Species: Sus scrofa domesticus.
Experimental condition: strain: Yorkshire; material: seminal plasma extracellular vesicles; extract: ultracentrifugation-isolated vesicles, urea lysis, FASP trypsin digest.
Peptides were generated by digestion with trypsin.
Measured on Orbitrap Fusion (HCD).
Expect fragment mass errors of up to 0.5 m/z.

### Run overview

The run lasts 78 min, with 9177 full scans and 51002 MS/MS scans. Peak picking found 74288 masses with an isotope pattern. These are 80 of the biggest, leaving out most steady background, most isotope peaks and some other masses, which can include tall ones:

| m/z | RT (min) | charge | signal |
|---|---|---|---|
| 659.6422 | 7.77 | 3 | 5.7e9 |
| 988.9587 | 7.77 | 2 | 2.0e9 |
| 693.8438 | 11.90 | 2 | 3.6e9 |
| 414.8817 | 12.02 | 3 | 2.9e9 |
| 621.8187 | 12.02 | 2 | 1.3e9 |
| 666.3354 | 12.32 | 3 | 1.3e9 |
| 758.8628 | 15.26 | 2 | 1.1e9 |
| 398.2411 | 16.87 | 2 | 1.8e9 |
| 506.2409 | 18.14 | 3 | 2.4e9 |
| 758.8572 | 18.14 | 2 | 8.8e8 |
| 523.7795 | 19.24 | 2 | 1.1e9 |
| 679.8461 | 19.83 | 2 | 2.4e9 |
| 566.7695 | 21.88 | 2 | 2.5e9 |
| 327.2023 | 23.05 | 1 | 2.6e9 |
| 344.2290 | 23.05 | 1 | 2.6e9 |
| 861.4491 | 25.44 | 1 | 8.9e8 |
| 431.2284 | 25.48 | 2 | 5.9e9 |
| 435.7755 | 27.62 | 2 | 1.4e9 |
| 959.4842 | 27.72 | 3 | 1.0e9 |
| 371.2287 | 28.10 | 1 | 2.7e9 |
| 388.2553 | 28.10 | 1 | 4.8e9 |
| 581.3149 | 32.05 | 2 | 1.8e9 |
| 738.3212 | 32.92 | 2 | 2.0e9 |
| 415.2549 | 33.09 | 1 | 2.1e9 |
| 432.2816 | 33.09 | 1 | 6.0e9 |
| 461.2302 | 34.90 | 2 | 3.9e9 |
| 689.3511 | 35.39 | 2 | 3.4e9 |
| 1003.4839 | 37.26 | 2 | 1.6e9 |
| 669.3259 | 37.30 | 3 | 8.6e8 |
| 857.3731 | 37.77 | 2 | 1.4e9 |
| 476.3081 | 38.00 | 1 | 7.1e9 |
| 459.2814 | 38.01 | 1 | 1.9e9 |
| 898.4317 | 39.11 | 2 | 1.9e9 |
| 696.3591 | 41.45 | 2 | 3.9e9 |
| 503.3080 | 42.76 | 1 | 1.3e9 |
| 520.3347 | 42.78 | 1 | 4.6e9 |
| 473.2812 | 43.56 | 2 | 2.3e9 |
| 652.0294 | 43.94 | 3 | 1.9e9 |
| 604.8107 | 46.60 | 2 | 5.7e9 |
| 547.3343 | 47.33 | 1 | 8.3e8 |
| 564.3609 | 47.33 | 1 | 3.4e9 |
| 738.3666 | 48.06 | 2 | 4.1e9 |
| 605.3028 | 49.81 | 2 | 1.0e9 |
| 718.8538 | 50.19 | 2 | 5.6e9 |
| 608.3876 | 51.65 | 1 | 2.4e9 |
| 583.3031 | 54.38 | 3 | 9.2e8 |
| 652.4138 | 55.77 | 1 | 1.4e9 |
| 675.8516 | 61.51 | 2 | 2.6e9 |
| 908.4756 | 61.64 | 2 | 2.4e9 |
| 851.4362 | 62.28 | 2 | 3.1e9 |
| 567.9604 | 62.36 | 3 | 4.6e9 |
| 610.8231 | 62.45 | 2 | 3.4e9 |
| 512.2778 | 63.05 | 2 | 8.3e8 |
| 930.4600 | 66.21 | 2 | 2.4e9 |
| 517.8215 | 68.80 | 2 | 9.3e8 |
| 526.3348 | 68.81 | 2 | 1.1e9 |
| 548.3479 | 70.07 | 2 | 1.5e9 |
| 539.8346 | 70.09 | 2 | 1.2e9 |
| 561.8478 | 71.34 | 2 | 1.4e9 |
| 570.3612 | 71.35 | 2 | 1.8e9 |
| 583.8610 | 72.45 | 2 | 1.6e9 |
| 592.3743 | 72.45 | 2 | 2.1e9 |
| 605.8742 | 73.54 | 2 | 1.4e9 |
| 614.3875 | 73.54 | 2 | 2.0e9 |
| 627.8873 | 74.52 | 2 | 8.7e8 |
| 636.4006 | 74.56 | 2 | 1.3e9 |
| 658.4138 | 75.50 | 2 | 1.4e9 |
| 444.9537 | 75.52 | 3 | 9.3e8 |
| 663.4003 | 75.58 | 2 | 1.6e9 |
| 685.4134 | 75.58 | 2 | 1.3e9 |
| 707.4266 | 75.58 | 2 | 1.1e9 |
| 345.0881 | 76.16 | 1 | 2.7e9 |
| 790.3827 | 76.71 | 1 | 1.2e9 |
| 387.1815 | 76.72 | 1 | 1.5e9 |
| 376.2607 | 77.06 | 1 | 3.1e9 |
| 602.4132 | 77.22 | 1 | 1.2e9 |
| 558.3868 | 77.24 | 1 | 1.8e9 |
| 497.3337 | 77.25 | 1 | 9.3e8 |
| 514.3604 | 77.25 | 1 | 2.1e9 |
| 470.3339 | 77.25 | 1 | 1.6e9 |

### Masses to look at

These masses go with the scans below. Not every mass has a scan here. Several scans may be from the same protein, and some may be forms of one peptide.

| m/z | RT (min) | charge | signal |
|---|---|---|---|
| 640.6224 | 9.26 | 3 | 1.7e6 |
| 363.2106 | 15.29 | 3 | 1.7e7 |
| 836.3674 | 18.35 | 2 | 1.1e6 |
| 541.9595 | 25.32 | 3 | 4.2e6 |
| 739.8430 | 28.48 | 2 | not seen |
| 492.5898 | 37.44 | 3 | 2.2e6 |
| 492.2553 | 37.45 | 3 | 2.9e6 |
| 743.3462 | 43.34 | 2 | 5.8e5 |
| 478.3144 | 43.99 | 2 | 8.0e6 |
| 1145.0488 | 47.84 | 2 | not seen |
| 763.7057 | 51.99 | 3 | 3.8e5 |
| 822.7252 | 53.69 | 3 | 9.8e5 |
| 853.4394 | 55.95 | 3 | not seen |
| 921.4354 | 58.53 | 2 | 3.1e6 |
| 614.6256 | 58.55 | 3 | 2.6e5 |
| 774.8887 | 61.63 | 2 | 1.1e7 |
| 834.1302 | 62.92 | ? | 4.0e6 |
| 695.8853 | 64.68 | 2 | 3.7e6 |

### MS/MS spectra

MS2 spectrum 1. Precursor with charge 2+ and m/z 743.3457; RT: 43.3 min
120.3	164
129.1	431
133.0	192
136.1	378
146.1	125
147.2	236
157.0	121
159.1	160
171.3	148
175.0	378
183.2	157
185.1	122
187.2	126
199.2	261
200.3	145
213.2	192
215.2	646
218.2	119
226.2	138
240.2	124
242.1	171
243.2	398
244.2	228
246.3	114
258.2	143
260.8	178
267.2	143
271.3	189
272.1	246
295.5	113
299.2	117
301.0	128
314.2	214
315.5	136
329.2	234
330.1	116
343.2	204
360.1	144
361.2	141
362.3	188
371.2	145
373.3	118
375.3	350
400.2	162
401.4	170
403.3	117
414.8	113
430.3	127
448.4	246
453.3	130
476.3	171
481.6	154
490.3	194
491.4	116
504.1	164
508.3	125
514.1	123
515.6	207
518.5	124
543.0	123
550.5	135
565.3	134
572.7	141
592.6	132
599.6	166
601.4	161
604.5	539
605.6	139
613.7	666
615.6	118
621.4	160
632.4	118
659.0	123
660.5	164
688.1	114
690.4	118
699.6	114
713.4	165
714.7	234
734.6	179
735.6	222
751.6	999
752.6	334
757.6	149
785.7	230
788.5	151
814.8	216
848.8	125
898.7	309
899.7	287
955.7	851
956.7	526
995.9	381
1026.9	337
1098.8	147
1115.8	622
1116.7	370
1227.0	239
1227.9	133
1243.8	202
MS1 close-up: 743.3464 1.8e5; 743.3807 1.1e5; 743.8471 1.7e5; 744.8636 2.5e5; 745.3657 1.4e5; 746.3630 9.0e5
Assignments: 175.0 y1 +R; 375.3 y3 +SI; 490.3 y4 +D; 604.5 y5 +N; 751.6 y6 +F; 898.7 y7 +F; 955.7 y8 +G; 1115.8 y9 +C[Carbamidomethyl]; 1243.8 y10 +Q; 243.2 b2 +LE; 371.2 b3 +Q; 735.6 b6 +C[Carbamidomethyl]GF; 215.2 a2; 120.3 imm(F); 605.6 y5 13C; 752.6 y6 13C; 956.7 y8 13C; 1116.7 y9 13C
ID: LEQC[Carbamidomethyl]GFFNDSIR, 0.99
Source protein: STAS domain-containing protein (A0A8D1WRI6)

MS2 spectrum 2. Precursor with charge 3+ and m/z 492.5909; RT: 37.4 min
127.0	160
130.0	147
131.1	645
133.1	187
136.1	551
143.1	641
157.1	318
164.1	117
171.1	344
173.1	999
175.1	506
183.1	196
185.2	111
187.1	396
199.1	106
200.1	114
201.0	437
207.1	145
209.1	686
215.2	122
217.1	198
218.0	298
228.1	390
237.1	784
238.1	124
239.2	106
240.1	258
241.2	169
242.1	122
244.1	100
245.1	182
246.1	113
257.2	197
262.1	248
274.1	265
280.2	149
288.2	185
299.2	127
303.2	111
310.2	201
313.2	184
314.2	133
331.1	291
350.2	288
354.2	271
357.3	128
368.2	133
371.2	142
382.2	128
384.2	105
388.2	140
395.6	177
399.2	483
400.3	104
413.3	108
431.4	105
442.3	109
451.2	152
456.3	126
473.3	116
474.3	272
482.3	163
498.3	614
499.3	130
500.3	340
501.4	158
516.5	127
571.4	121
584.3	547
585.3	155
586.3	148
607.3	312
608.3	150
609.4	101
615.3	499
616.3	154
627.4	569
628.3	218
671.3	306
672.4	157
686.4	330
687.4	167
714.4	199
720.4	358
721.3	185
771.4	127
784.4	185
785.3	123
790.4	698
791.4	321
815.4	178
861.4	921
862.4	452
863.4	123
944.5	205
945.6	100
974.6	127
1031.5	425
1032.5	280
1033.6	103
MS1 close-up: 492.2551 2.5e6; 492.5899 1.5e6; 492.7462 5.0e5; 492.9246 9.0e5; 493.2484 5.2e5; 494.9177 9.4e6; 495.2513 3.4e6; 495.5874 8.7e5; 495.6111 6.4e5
Assignments: 175.1 y1 +R; 262.1 y2 +S; 399.2 y3 +H; 498.3 y4 +V; 627.4 y5 +E; 790.4 y6 +Y; 861.4 y7 +A; 431.4 y7²⁺; 974.6 y8 +L; 1031.5 y9 +G; 516.5 y9²⁺; 274.1 b2 +LC[Carbamidomethyl]; 331.1 b3 +G; 607.3 b11²⁺; 244.1 y2-H2O; 303.2 a3; 382.2 y3-NH3 or y10³⁺; 136.1 imm(Y); 400.3 y3 13C; 499.3 y4 13C; 628.3 y5 13C; 791.4 y6 13C; 862.4 y7 13C; 1032.5 y9 13C
ID: LC[Carbamidomethyl]GLGLAYEVHSR at M+1, 0.99
Source protein: Tyrosine-protein kinase STYK1 (A0A4X1UZX7)

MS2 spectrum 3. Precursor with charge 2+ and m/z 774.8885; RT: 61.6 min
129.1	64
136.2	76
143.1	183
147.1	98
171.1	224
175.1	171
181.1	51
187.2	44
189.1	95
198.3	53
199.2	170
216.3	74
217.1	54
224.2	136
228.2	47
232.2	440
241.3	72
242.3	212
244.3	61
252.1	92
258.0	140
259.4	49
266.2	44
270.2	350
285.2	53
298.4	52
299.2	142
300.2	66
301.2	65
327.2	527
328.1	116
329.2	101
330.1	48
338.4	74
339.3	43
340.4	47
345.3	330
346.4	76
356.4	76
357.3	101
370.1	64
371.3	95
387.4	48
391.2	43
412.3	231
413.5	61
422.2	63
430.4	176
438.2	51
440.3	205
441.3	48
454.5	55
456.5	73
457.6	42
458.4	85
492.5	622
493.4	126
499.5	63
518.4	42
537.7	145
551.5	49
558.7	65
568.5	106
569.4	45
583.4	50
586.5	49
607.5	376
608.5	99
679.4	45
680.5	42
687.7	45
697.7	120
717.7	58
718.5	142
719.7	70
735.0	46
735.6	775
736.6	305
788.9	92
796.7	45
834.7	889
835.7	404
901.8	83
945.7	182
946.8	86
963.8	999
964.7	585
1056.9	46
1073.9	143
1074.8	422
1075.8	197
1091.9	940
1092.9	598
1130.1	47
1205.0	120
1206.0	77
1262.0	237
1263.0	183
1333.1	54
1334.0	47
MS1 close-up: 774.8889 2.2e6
Assignments: 175.1 y1 +R; 232.2 y2 +G; 492.5 y4 +FL; 607.5 y5 +D; 735.6 y6 +Q; 834.7 y7 +V; 963.8 y8 +E; 1091.9 y9 +Q; 1262.0 y11 +GL; 458.4 b5; 586.5 b6 +Q; 717.7 y6-H2O; 718.5 y6-NH3; 945.7 y8-H2O; 537.7 y9-H2O²⁺; 199.2 b2-H2O; 270.2 b3-H2O; 440.3 b5-H2O; 568.5 b6-H2O; 189.1 a2; 430.4 a5; 327.2 b4-H2O or y3-H2O; 345.3 b4 or y3; 1205.0 y10 or b11; 441.3 b5-H2O 13C; 493.4 y4 13C; 608.5 y5 13C; 719.7 y6-NH3 13C; 736.6 y6 13C; 835.7 y7 13C; 946.8 y8-H2O 13C; 964.7 y8 13C; 1092.9 y9 13C; 1263.0 y11 13C
ID: ESAGLQEVQDFLGR, 0.99
Source protein: Tyrosine-protein kinase STYK1 (A0A4X1UZX7)

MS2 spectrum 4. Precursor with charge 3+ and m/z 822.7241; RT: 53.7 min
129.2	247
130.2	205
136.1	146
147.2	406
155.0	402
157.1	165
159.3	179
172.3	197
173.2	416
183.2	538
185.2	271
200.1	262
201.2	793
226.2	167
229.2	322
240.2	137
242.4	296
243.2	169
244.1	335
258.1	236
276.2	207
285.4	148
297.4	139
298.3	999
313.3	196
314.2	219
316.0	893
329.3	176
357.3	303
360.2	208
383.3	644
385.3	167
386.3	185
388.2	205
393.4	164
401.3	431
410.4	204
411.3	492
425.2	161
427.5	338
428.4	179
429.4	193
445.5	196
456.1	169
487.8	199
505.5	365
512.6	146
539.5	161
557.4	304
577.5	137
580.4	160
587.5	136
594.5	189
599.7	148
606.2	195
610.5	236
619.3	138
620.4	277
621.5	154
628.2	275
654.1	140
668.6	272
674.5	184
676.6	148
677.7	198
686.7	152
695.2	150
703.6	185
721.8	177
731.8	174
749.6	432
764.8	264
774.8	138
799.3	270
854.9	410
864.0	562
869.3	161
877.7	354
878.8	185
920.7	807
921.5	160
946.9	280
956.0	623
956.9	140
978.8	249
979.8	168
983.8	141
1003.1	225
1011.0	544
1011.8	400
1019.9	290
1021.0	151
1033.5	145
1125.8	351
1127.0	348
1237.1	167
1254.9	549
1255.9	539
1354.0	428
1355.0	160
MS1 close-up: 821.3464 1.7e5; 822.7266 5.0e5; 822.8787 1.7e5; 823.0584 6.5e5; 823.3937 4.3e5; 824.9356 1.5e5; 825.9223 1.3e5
Assignments: 147.2 y1 +K; 505.5 y4 +TQE; 620.4 y5 +D; 749.6 y6 +E; 877.7 y7 +K; 978.8 y8 +T; 1125.8 y9 +F; 1254.9 y10 +E; 628.2 y10²⁺; 1354.0 y11 +V; 677.7 y11²⁺; 799.3 y13²⁺ +NE; 1019.9 y17²⁺; 201.2 b2 +EA; 429.4 b4 +DI; 386.3 y3-H2O; 539.5 b5-H2O; 610.5 b6-H2O; 173.2 a2; 557.4 b5 or b10²⁺; 878.8 y7 13C; 979.8 y8 13C; 1255.9 y10 13C; 1355.0 y11 13C
ID: EADIQALENEVEFTKEDTQEK, 0.99
Source protein: non-specific serine/threonine protein kinase (SLK, A0A4X1TJZ9)

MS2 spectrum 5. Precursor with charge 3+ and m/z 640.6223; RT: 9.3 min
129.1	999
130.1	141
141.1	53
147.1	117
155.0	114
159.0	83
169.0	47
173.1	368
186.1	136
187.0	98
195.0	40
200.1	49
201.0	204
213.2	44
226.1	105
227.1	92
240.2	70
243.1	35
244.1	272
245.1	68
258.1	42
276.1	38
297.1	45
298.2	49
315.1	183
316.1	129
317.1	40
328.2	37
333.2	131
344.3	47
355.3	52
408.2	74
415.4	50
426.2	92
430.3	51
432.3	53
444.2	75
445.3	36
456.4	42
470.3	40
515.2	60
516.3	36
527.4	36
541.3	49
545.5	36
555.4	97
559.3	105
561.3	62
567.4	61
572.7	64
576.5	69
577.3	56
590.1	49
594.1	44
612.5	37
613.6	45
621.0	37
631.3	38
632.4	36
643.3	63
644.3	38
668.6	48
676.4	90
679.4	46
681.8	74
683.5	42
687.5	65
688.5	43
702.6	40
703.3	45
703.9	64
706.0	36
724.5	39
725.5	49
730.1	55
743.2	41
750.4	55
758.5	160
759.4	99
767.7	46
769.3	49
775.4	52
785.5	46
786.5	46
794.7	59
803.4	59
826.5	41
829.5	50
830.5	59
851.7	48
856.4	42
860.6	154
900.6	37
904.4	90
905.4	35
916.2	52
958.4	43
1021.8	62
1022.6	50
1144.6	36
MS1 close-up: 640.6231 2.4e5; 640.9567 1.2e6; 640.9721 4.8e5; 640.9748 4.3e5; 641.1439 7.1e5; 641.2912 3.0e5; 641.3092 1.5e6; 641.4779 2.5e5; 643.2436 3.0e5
Assignments: 147.1 y1 +K; 276.1 y2 +E; 333.2 y3 +G; 432.3 y4 +V; 561.3 y5 +E; 676.4 y6 +D; 775.4 y7 +V; 904.4 y8 +E; 860.6 y16²⁺; 201.0 b2 +AE; 515.2 b5 +DAQ; 129.1 y1-H2O; 315.1 y3-H2O; 758.5 y14-H2O²⁺; 298.2 b3-H2O; 173.1 a2; 905.4 y8 13C
ID: AEDAQSNDGKEVDEVGEK, 0.99
Source protein: non-specific serine/threonine protein kinase (SLK, A0A4X1TJZ9)

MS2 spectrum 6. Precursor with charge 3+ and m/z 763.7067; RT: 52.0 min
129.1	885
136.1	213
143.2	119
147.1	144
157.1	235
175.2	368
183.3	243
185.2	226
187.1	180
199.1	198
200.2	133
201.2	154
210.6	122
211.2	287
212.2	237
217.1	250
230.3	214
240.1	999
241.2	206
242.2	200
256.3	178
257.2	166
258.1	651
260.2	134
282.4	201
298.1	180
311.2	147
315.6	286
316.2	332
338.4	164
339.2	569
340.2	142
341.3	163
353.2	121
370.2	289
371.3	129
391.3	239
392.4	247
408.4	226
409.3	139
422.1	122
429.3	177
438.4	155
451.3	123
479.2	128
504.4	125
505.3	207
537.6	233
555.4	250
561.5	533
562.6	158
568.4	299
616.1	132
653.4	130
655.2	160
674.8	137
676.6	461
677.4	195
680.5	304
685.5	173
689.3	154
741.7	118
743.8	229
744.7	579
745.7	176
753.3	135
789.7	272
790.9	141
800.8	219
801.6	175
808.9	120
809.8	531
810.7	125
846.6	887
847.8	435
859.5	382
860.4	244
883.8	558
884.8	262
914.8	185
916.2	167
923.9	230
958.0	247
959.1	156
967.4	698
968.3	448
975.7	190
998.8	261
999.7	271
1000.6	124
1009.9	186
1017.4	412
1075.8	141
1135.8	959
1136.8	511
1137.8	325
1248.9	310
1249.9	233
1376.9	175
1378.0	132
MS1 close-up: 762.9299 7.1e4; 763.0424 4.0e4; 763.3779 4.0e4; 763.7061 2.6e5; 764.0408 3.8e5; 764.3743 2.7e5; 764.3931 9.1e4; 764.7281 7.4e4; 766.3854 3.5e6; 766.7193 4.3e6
Assignments: 175.2 y1 +R; 338.4 y2 +Y; 451.3 y3 +I; 883.8 y8; 998.8 y9 +N[Deamidated]; 1135.8 y10 +H; 568.4 y10²⁺; 1248.9 y11 +I; 1376.9 y12 +Q; 689.3 y12²⁺; 753.3 y13²⁺ +Q; 809.8 y14²⁺ +L; 923.9 y16²⁺ +EV; 967.4 y17²⁺ +S; 258.1 b2 +EQ; 561.5 y5-H2O; 555.4 b5-H2O; 230.3 a2; 562.6 y5-H2O 13C; 1136.8 y10 13C; 1249.9 y11 13C; 1378.0 y12 13C
ID: EQVSEVLQQIHN[Deamidated]GSC[Carbamidomethyl]GAIYR, 0.98
Source protein: Tyrosine-protein kinase STYK1 (A0A4X1UZX7)

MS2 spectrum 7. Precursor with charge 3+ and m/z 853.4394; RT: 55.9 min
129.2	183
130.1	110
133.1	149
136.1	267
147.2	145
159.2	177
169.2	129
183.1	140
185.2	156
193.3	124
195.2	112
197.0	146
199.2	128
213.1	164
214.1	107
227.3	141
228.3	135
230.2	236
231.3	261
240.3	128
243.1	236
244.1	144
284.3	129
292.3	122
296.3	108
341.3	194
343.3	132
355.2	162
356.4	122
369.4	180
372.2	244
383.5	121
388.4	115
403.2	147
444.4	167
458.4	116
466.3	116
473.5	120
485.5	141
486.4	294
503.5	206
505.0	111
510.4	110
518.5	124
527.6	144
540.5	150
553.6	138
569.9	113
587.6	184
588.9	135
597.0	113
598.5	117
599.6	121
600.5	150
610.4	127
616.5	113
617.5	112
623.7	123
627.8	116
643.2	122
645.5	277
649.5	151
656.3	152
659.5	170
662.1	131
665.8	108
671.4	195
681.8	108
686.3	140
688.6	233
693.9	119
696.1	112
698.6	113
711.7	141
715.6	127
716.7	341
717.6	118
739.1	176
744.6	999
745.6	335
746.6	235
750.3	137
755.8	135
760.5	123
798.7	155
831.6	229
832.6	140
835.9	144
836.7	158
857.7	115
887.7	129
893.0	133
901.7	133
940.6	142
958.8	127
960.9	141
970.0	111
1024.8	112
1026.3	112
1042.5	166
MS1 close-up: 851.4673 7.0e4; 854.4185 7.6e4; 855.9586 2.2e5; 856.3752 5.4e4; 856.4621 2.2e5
Assignments: nothing assigned
ID: not identified

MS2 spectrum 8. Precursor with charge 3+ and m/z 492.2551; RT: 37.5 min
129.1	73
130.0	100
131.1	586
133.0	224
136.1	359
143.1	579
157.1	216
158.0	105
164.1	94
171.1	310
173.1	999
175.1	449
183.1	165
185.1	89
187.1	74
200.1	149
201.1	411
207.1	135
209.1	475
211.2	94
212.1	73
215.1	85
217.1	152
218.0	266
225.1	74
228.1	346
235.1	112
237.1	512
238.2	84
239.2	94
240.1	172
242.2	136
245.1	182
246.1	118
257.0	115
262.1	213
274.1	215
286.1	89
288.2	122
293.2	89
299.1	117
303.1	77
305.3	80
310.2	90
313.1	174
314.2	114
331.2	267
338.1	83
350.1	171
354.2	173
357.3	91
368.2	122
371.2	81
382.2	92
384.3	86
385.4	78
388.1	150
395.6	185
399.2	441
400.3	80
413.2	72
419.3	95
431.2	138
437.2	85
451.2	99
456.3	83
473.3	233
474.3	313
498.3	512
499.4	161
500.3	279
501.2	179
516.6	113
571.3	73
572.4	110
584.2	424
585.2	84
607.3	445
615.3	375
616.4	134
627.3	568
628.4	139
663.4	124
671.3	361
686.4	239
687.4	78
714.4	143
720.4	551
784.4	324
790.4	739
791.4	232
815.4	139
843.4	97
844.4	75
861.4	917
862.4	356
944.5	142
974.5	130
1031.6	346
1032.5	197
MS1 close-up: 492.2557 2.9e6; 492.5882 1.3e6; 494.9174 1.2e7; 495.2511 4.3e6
Assignments: 175.1 y1 +R; 262.1 y2 +S; 399.2 y3 +H; 498.3 y4 +V; 627.3 y5 +E; 790.4 y6 +Y; 861.4 y7 +A; 431.2 y7²⁺; 974.5 y8 +L; 1031.6 y9 +G; 516.6 y9²⁺; 274.1 b2 +LC[Carbamidomethyl]; 331.2 b3 +G; 607.3 b11²⁺; 157.1 y1-H2O; 245.1 y2-NH3; 303.1 a3; 473.3 a5; 382.2 y3-NH3 or y10³⁺; 136.1 imm(Y); 400.3 y3 13C; 499.4 y4 13C; 628.4 y5 13C; 791.4 y6 13C; 862.4 y7 13C; 1032.5 y9 13C
ID: LC[Carbamidomethyl]GLGLAYEVHSR, 0.99
Source protein: Tyrosine-protein kinase STYK1 (A0A4X1UZX7)

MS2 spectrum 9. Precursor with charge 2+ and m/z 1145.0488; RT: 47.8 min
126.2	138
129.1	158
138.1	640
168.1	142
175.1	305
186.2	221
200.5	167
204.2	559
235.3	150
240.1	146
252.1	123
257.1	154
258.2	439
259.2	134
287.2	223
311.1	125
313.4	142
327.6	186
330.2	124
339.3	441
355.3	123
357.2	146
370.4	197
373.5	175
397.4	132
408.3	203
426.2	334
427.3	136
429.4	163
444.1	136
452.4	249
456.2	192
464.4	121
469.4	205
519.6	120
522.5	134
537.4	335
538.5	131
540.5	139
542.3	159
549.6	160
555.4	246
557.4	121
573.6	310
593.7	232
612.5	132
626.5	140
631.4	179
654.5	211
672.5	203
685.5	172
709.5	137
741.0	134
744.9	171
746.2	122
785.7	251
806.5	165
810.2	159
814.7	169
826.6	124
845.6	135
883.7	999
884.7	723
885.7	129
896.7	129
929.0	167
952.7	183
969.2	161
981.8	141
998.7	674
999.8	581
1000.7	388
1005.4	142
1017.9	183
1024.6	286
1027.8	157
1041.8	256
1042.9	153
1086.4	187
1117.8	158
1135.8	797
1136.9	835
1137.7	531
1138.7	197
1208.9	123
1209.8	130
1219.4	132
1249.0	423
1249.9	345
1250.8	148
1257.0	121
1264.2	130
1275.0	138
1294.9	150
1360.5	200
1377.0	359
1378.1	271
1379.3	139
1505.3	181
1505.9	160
The same neutral mass as scan 6, in a different charge state, but 4 min earlier. The peaks in common include scan 6's b2, y1, y8, y9, y10, y11 and y12.
Assignments: 175.1 y1 +R; 522.5 y4 +AIY; 826.6 y7 +SC[Carbamidomethyl]G; 883.7 y8 +G; 998.7 y9 +N[Deamidated]; 1135.8 y10 +H; 1249.0 y11 +I; 1377.0 y12 +Q; 258.2 b2 +EQ; 573.6 b5 +VSE; 672.5 b6 +V; 785.7 b7 +L; 1041.8 b9 +QQ; 981.8 y9-NH3; 1117.8 y10-H2O; 339.3 b3-H2O; 555.4 b5-H2O; 654.5 b6-H2O; 896.7 b8-NH3; 1024.6 b9-NH3; 884.7 y8 13C; 1042.9 b9 13C; 1249.9 y11 13C; 1378.1 y12 13C
ID: EQVSEVLQQIHN[Deamidated]GSC[Carbamidomethyl]GAIYR, 0.90
Source protein: Tyrosine-protein kinase STYK1 (A0A4X1UZX7)

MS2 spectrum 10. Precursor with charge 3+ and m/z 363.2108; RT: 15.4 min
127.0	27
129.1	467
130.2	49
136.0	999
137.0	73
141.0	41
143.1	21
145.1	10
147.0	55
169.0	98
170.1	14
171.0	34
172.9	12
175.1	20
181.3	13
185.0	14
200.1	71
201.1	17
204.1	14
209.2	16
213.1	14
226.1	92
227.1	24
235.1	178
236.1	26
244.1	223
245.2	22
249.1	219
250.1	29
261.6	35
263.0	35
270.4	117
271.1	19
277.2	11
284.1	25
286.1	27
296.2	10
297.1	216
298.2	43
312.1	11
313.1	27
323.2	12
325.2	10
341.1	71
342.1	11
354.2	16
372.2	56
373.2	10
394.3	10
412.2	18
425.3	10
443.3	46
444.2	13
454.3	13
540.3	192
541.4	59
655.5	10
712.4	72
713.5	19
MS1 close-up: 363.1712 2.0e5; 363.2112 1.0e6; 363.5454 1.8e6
Assignments: 147.0 y1 +K; 244.1 y2 +P; 372.2 y3 +K; 443.3 y4 +A; 540.3 y5 +P; 712.4 y7 +GD; 129.1 y1-H2O; 226.1 y2-H2O; 235.1 a2; 136.0 imm(Y); 373.2 y3 13C; 444.2 y4 13C; 541.4 y5 13C; 713.5 y7 13C
ID: VYIGDPAKPK, 0.99
Source protein: Tyrosine-protein kinase STYK1 (A0A4X1UZX7)

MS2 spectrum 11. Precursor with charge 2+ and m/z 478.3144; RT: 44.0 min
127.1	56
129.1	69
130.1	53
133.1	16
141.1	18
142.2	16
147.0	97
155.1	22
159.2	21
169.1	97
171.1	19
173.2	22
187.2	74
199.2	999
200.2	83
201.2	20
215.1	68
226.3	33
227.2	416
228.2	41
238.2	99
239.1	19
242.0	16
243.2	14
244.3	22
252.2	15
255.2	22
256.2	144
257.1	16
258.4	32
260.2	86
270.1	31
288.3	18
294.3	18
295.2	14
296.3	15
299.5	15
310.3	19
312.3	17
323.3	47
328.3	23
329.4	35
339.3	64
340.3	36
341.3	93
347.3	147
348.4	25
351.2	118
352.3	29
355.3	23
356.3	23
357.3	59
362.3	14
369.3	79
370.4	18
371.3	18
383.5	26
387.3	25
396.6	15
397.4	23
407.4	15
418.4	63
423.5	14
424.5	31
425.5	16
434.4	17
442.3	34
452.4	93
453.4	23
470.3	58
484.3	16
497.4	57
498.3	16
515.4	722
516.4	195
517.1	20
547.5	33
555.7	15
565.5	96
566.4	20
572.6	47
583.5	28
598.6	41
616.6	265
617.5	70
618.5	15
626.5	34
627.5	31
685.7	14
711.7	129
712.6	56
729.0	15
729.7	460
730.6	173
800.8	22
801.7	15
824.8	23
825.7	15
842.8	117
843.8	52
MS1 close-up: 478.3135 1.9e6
Assignments: 147.0 y1 +K; 260.2 y2 +I; 347.3 y3 +S; 418.4 y4 +A; 515.4 y5 +P; 616.6 y6 +T; 729.7 y7 +L; 842.8 y8 +L; 227.2 b2 +LL; 329.4 y3-H2O; 497.4 y5-H2O; 711.7 y7-H2O; 199.2 a2; 498.3 y5-H2O 13C; 516.4 y5 13C; 617.5 y6 13C; 730.6 y7 13C; 843.8 y8 13C
ID: LLLTPASIK, 0.99
Source protein: Tyrosine-protein kinase STYK1 (A0A4X1UZX7)

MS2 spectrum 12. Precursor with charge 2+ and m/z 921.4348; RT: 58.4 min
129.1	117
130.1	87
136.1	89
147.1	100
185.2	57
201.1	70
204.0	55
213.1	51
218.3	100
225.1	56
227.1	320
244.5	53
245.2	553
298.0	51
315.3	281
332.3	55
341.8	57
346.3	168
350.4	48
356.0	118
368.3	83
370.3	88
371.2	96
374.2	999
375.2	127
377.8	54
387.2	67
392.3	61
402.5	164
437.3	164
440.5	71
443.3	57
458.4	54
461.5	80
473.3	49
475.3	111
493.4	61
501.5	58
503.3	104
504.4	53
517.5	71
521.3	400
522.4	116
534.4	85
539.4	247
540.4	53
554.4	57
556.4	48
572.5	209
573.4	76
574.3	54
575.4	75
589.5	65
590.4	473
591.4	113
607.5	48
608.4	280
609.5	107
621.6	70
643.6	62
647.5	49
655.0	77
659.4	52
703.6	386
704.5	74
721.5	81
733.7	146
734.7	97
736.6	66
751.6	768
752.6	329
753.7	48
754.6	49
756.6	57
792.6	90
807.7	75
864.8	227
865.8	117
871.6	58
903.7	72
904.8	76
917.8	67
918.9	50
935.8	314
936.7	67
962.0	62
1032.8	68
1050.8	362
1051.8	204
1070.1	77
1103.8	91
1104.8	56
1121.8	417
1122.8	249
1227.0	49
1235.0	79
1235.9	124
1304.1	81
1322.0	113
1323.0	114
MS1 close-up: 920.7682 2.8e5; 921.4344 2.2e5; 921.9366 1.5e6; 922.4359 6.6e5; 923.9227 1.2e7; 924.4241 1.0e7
Assignments: 147.1 y1 +K; 218.3 y2 +A; 315.3 y3 +P; 402.5 y4 +S; 539.4 y5 +H; 751.6 y7 +PD; 864.8 y8 +L; 935.8 y9 +A; 1050.8 y10 +D; 1121.8 y11 +A; 1235.0 y12 +L; 1322.0 y13 +S; 245.2 b2 +[Acetyl]-SD; 374.2 b3 +E; 521.3 b4 +F; 608.4 b5 +S; 721.5 b6 +L; 792.6 b7 +A; 1032.8 y10-H2O; 1103.8 y11-H2O; 503.3 b4-H2O; 590.4 b5-H2O; 703.6 b6-H2O; 346.3 a3; 493.4 a4; 375.2 b3 13C; 522.4 b4 13C; 540.4 y5 13C; 591.4 b5-H2O 13C; 609.5 b5 13C; 704.5 b6-H2O 13C; 752.6 y7 13C; 865.8 y8 13C; 936.7 y9 13C; 1051.8 y10 13C; 1122.8 y11 13C; 1323.0 y13 13C
ID: [Acetyl]-SDEFSLADALPDHSPAK, 0.99
Source protein: MAPK-interacting and spindle-stabilizing protein-like (MAPK1IP1L, A0A8D0VRK4)

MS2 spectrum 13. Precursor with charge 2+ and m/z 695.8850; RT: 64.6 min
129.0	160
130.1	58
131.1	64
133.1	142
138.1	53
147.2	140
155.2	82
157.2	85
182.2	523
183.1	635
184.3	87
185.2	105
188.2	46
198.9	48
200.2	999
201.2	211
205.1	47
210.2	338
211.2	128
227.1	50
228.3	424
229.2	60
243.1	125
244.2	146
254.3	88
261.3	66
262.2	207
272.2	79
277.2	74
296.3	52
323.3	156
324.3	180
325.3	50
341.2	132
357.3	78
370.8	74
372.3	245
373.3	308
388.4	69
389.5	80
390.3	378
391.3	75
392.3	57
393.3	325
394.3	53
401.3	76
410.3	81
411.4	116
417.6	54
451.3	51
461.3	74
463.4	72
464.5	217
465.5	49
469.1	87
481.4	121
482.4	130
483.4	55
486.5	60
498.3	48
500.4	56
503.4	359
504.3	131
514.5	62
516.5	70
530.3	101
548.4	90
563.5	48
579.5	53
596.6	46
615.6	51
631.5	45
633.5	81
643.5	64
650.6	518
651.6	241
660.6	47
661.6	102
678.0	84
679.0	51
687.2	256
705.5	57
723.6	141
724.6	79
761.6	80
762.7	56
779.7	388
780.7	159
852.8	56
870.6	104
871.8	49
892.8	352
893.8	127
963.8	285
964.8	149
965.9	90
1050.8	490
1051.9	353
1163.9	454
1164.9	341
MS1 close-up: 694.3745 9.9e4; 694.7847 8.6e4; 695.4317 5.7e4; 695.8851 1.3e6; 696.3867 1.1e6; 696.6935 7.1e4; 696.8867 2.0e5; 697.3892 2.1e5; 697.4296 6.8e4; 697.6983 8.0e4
Assignments: 147.2 y1 +K; 262.2 y2 +D; 390.3 y3 +Q; 503.4 y4 +L; 650.6 y5 +F; 779.7 y6 +E; 892.8 y7 +L; 963.8 y8 +A; 1050.8 y9 +S; 1163.9 y10 +L; 228.3 b2 +QV; 341.2 b3 +L; 486.5 y4-NH3; 633.5 y5-NH3; 761.6 y6-H2O; 323.3 b3-H2O; 324.3 b3-NH3; 410.3 b4-H2O; 411.4 b4-NH3; 481.4 b5-H2O; 723.6 b7-H2O; 870.6 b8-H2O; 200.2 a2; 482.4 b5-NH3 or y8²⁺; 687.2 p-H2O²⁺; 391.3 y3 13C; 504.3 y4 13C; 651.6 y5 13C; 780.7 y6 13C; 893.8 y7 13C; 964.8 y8 13C; 1051.9 y9 13C; 1164.9 y10 13C
ID: QVLSALEFLQDK, 0.99
Source protein: Tyrosine-protein kinase STYK1 (A0A4X1UZX7)

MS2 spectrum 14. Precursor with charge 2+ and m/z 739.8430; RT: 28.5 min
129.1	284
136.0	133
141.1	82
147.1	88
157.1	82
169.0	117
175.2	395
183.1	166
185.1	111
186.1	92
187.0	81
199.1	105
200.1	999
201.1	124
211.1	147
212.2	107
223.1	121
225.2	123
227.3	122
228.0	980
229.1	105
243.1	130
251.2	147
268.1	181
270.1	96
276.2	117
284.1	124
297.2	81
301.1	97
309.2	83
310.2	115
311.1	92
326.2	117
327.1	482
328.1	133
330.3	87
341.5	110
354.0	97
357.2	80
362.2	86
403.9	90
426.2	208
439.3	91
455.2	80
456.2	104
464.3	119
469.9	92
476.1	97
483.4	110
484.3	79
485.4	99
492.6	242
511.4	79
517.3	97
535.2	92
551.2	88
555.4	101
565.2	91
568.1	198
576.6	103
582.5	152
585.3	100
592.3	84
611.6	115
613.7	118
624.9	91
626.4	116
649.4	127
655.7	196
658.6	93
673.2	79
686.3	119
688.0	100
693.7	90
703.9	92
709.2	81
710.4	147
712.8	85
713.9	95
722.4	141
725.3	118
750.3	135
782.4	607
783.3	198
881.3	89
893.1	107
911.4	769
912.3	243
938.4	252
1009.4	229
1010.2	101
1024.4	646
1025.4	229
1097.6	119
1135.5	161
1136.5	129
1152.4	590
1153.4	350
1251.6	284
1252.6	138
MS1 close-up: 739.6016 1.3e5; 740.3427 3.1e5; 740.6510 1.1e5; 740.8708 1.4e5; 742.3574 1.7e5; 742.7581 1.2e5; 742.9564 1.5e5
Assignments: 175.2 y1 +R; 565.2 y4 +C[Carbamidomethyl]TE; 725.3 y5 +C[Carbamidomethyl]; 782.4 y6 +G; 911.4 y7 +E; 1024.4 y8 +L; 1152.4 y9 +Q; 1251.6 y10 +V; 626.4 y10²⁺; 228.0 b2 +NL; 327.1 b3 +V; 455.2 b4 +Q; 157.1 y1-H2O; 211.1 b2-NH3; 309.2 b3-H2O; 310.2 b3-NH3; 551.2 b5-NH3; 200.1 a2; 783.3 y6 13C; 912.3 y7 13C; 1025.4 y8 13C; 1153.4 y9 13C; 1252.6 y10 13C
ID: NLVQLEGC[Carbamidomethyl]C[Carbamidomethyl]TER, 0.99
Source protein: Tyrosine-protein kinase STYK1 (A0A4X1UZX7)

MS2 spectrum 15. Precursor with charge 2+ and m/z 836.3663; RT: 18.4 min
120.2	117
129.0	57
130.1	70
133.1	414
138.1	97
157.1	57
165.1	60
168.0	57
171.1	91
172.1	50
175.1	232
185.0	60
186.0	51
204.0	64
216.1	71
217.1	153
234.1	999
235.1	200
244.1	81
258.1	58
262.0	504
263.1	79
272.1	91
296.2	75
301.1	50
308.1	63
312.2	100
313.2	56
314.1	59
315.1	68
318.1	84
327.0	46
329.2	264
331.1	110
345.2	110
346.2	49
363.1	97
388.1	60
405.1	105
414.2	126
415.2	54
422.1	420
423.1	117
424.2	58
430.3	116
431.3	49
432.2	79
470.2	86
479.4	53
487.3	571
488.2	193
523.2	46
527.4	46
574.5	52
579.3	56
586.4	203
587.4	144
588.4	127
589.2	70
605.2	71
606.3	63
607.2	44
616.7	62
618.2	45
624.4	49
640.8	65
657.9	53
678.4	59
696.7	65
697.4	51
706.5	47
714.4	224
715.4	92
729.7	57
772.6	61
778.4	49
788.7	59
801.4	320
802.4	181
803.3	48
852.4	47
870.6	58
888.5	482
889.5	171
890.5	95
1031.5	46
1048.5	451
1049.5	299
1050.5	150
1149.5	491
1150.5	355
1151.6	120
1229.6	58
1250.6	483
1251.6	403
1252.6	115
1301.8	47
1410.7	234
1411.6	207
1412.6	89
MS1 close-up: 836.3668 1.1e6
Assignments: 175.1 y1 +R; 272.1 y2 +P; 329.2 y3 +G; 430.3 y4 +T; 487.3 y5 +G; 586.4 y6 +V; 714.4 y7 +Q; 801.4 y8 +S; 888.5 y9 +S; 1048.5 y10 +C[Carbamidomethyl]; 1149.5 y11 +T; 1250.6 y12 +T; 1410.7 y13 +C[Carbamidomethyl]; 262.0 b2 +NF; 422.1 b3 +C[Carbamidomethyl]; 523.2 b4 +T; 157.1 y1-H2O; 312.2 y3-NH3; 470.2 y5-NH3; 697.4 y7-NH3; 870.6 y9-H2O; 1031.5 y10-NH3; 244.1 b2-H2O; 405.1 b3-NH3; 234.1 a2; 120.2 imm(F); 423.1 b3 13C; 488.2 y5 13C; 715.4 y7 13C; 802.4 y8 13C; 889.5 y9 13C; 1049.5 y10 13C; 1150.5 y11 13C; 1251.6 y12 13C; 1411.6 y13 13C
ID: NFC[Carbamidomethyl]TTC[Carbamidomethyl]SSQVGTGPR, 0.99
Source protein: RING-type E3 ubiquitin transferase (RFFL, A0A0B8RTA4)

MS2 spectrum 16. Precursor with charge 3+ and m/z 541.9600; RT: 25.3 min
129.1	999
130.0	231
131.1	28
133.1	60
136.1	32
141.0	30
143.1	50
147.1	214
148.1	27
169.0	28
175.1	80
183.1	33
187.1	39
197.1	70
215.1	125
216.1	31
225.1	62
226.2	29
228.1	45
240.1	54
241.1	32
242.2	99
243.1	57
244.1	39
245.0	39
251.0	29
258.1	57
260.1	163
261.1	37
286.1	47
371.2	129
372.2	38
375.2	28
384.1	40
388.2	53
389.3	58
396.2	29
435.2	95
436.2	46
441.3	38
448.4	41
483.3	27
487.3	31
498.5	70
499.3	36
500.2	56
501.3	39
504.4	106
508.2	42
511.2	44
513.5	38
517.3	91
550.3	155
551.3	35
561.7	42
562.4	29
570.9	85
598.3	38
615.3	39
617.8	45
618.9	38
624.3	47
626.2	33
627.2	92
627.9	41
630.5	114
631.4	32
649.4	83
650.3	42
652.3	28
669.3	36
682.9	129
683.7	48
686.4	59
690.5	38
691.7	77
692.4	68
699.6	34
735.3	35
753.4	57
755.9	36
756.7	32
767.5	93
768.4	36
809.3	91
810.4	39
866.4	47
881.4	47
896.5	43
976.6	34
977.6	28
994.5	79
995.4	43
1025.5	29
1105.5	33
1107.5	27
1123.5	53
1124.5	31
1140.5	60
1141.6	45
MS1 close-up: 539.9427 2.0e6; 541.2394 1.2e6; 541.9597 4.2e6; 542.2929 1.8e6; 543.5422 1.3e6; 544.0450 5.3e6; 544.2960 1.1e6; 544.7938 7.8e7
Assignments: 147.1 y1 +K; 260.1 y2 +L; 389.3 y3 +E; 517.3 y4 +Q; 630.5 y5 +I; 767.5 y6 +H; 896.5 y7 +E; 1025.5 y8 +E; 1140.5 y9 +D; 570.9 y9²⁺; 627.2 y10²⁺ +L; 242.2 b2 +LK; 371.2 b3 +E; 994.5 b8; 1107.5 b9 +I; 129.1 y1-H2O; 504.4 y8-H2O²⁺ or y12³⁺; 682.9 b11²⁺ or y11-H2O²⁺; 372.2 b3 13C; 631.4 y5 13C; 768.4 y6 13C; 995.4 b8 13C; 1141.6 y9 13C
ID: LKELDEEHIQELK, 0.99
Source protein: non-specific serine/threonine protein kinase (SLK, A0A4X1TJZ9)

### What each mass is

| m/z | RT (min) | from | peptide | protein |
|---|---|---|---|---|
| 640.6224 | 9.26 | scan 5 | AEDAQSNDGKEVDEVGEK | SLK |
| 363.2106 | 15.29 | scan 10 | VYIGDPAKPK | Tyrosine-protein kinase STYK1 (A0A4X1UZX7) |
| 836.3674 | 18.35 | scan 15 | NFC[Carbamidomethyl]TTC[Carbamidomethyl]SSQVGTGPR | RFFL |
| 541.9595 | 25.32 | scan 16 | LKELDEEHIQELK | SLK |
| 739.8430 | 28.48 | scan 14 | NLVQLEGC[Carbamidomethyl]C[Carbamidomethyl]TER | Tyrosine-protein kinase STYK1 (A0A4X1UZX7) |
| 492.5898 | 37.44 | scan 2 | LC[Carbamidomethyl]GLGLAYEVHSR at M+1 | Tyrosine-protein kinase STYK1 (A0A4X1UZX7) |
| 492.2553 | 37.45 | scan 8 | LC[Carbamidomethyl]GLGLAYEVHSR | Tyrosine-protein kinase STYK1 (A0A4X1UZX7) |
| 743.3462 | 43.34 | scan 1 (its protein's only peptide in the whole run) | LEQC[Carbamidomethyl]GFFNDSIR | STAS domain-containing protein (A0A8D1WRI6) (rests on one peptide) |
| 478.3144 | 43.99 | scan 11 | LLLTPASIK | Tyrosine-protein kinase STYK1 (A0A4X1UZX7) |
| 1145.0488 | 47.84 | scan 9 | EQVSEVLQQIHN[Deamidated]GSC[Carbamidomethyl]GAIYR | Tyrosine-protein kinase STYK1 (A0A4X1UZX7) |
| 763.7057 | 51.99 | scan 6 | EQVSEVLQQIHN[Deamidated]GSC[Carbamidomethyl]GAIYR | Tyrosine-protein kinase STYK1 (A0A4X1UZX7) |
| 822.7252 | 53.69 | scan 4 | EADIQALENEVEFTKEDTQEK | SLK |
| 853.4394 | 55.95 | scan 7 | unknown | - |
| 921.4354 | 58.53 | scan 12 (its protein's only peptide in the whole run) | [Acetyl]-SDEFSLADALPDHSPAK | MAPK1IP1L (rests on one peptide) |
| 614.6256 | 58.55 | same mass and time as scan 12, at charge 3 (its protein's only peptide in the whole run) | [Acetyl]-SDEFSLADALPDHSPAK | MAPK1IP1L (rests on one peptide) |
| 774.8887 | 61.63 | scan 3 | ESAGLQEVQDFLGR | Tyrosine-protein kinase STYK1 (A0A4X1UZX7) |
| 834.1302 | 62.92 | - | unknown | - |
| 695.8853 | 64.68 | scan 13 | QVLSALEFLQDK | Tyrosine-protein kinase STYK1 (A0A4X1UZX7) |

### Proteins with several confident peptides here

- Scans 2, 3, 6, 8, 9, 10, 11, 13 and 14: 7 peptides of Tyrosine-protein kinase STYK1 (A0A4X1UZX7). These scans cover residues 116-135, 138-147, 156-169, 181-192, 239-250, 272-284 and 303-311 of its 452 residues.
- Scans 4, 5 and 16: 3 peptides of non-specific serine/threonine protein kinase (SLK, A0A4X1TJZ9). These scans cover residues 508-528, 564-581 and 1166-1178 of its 1237 residues.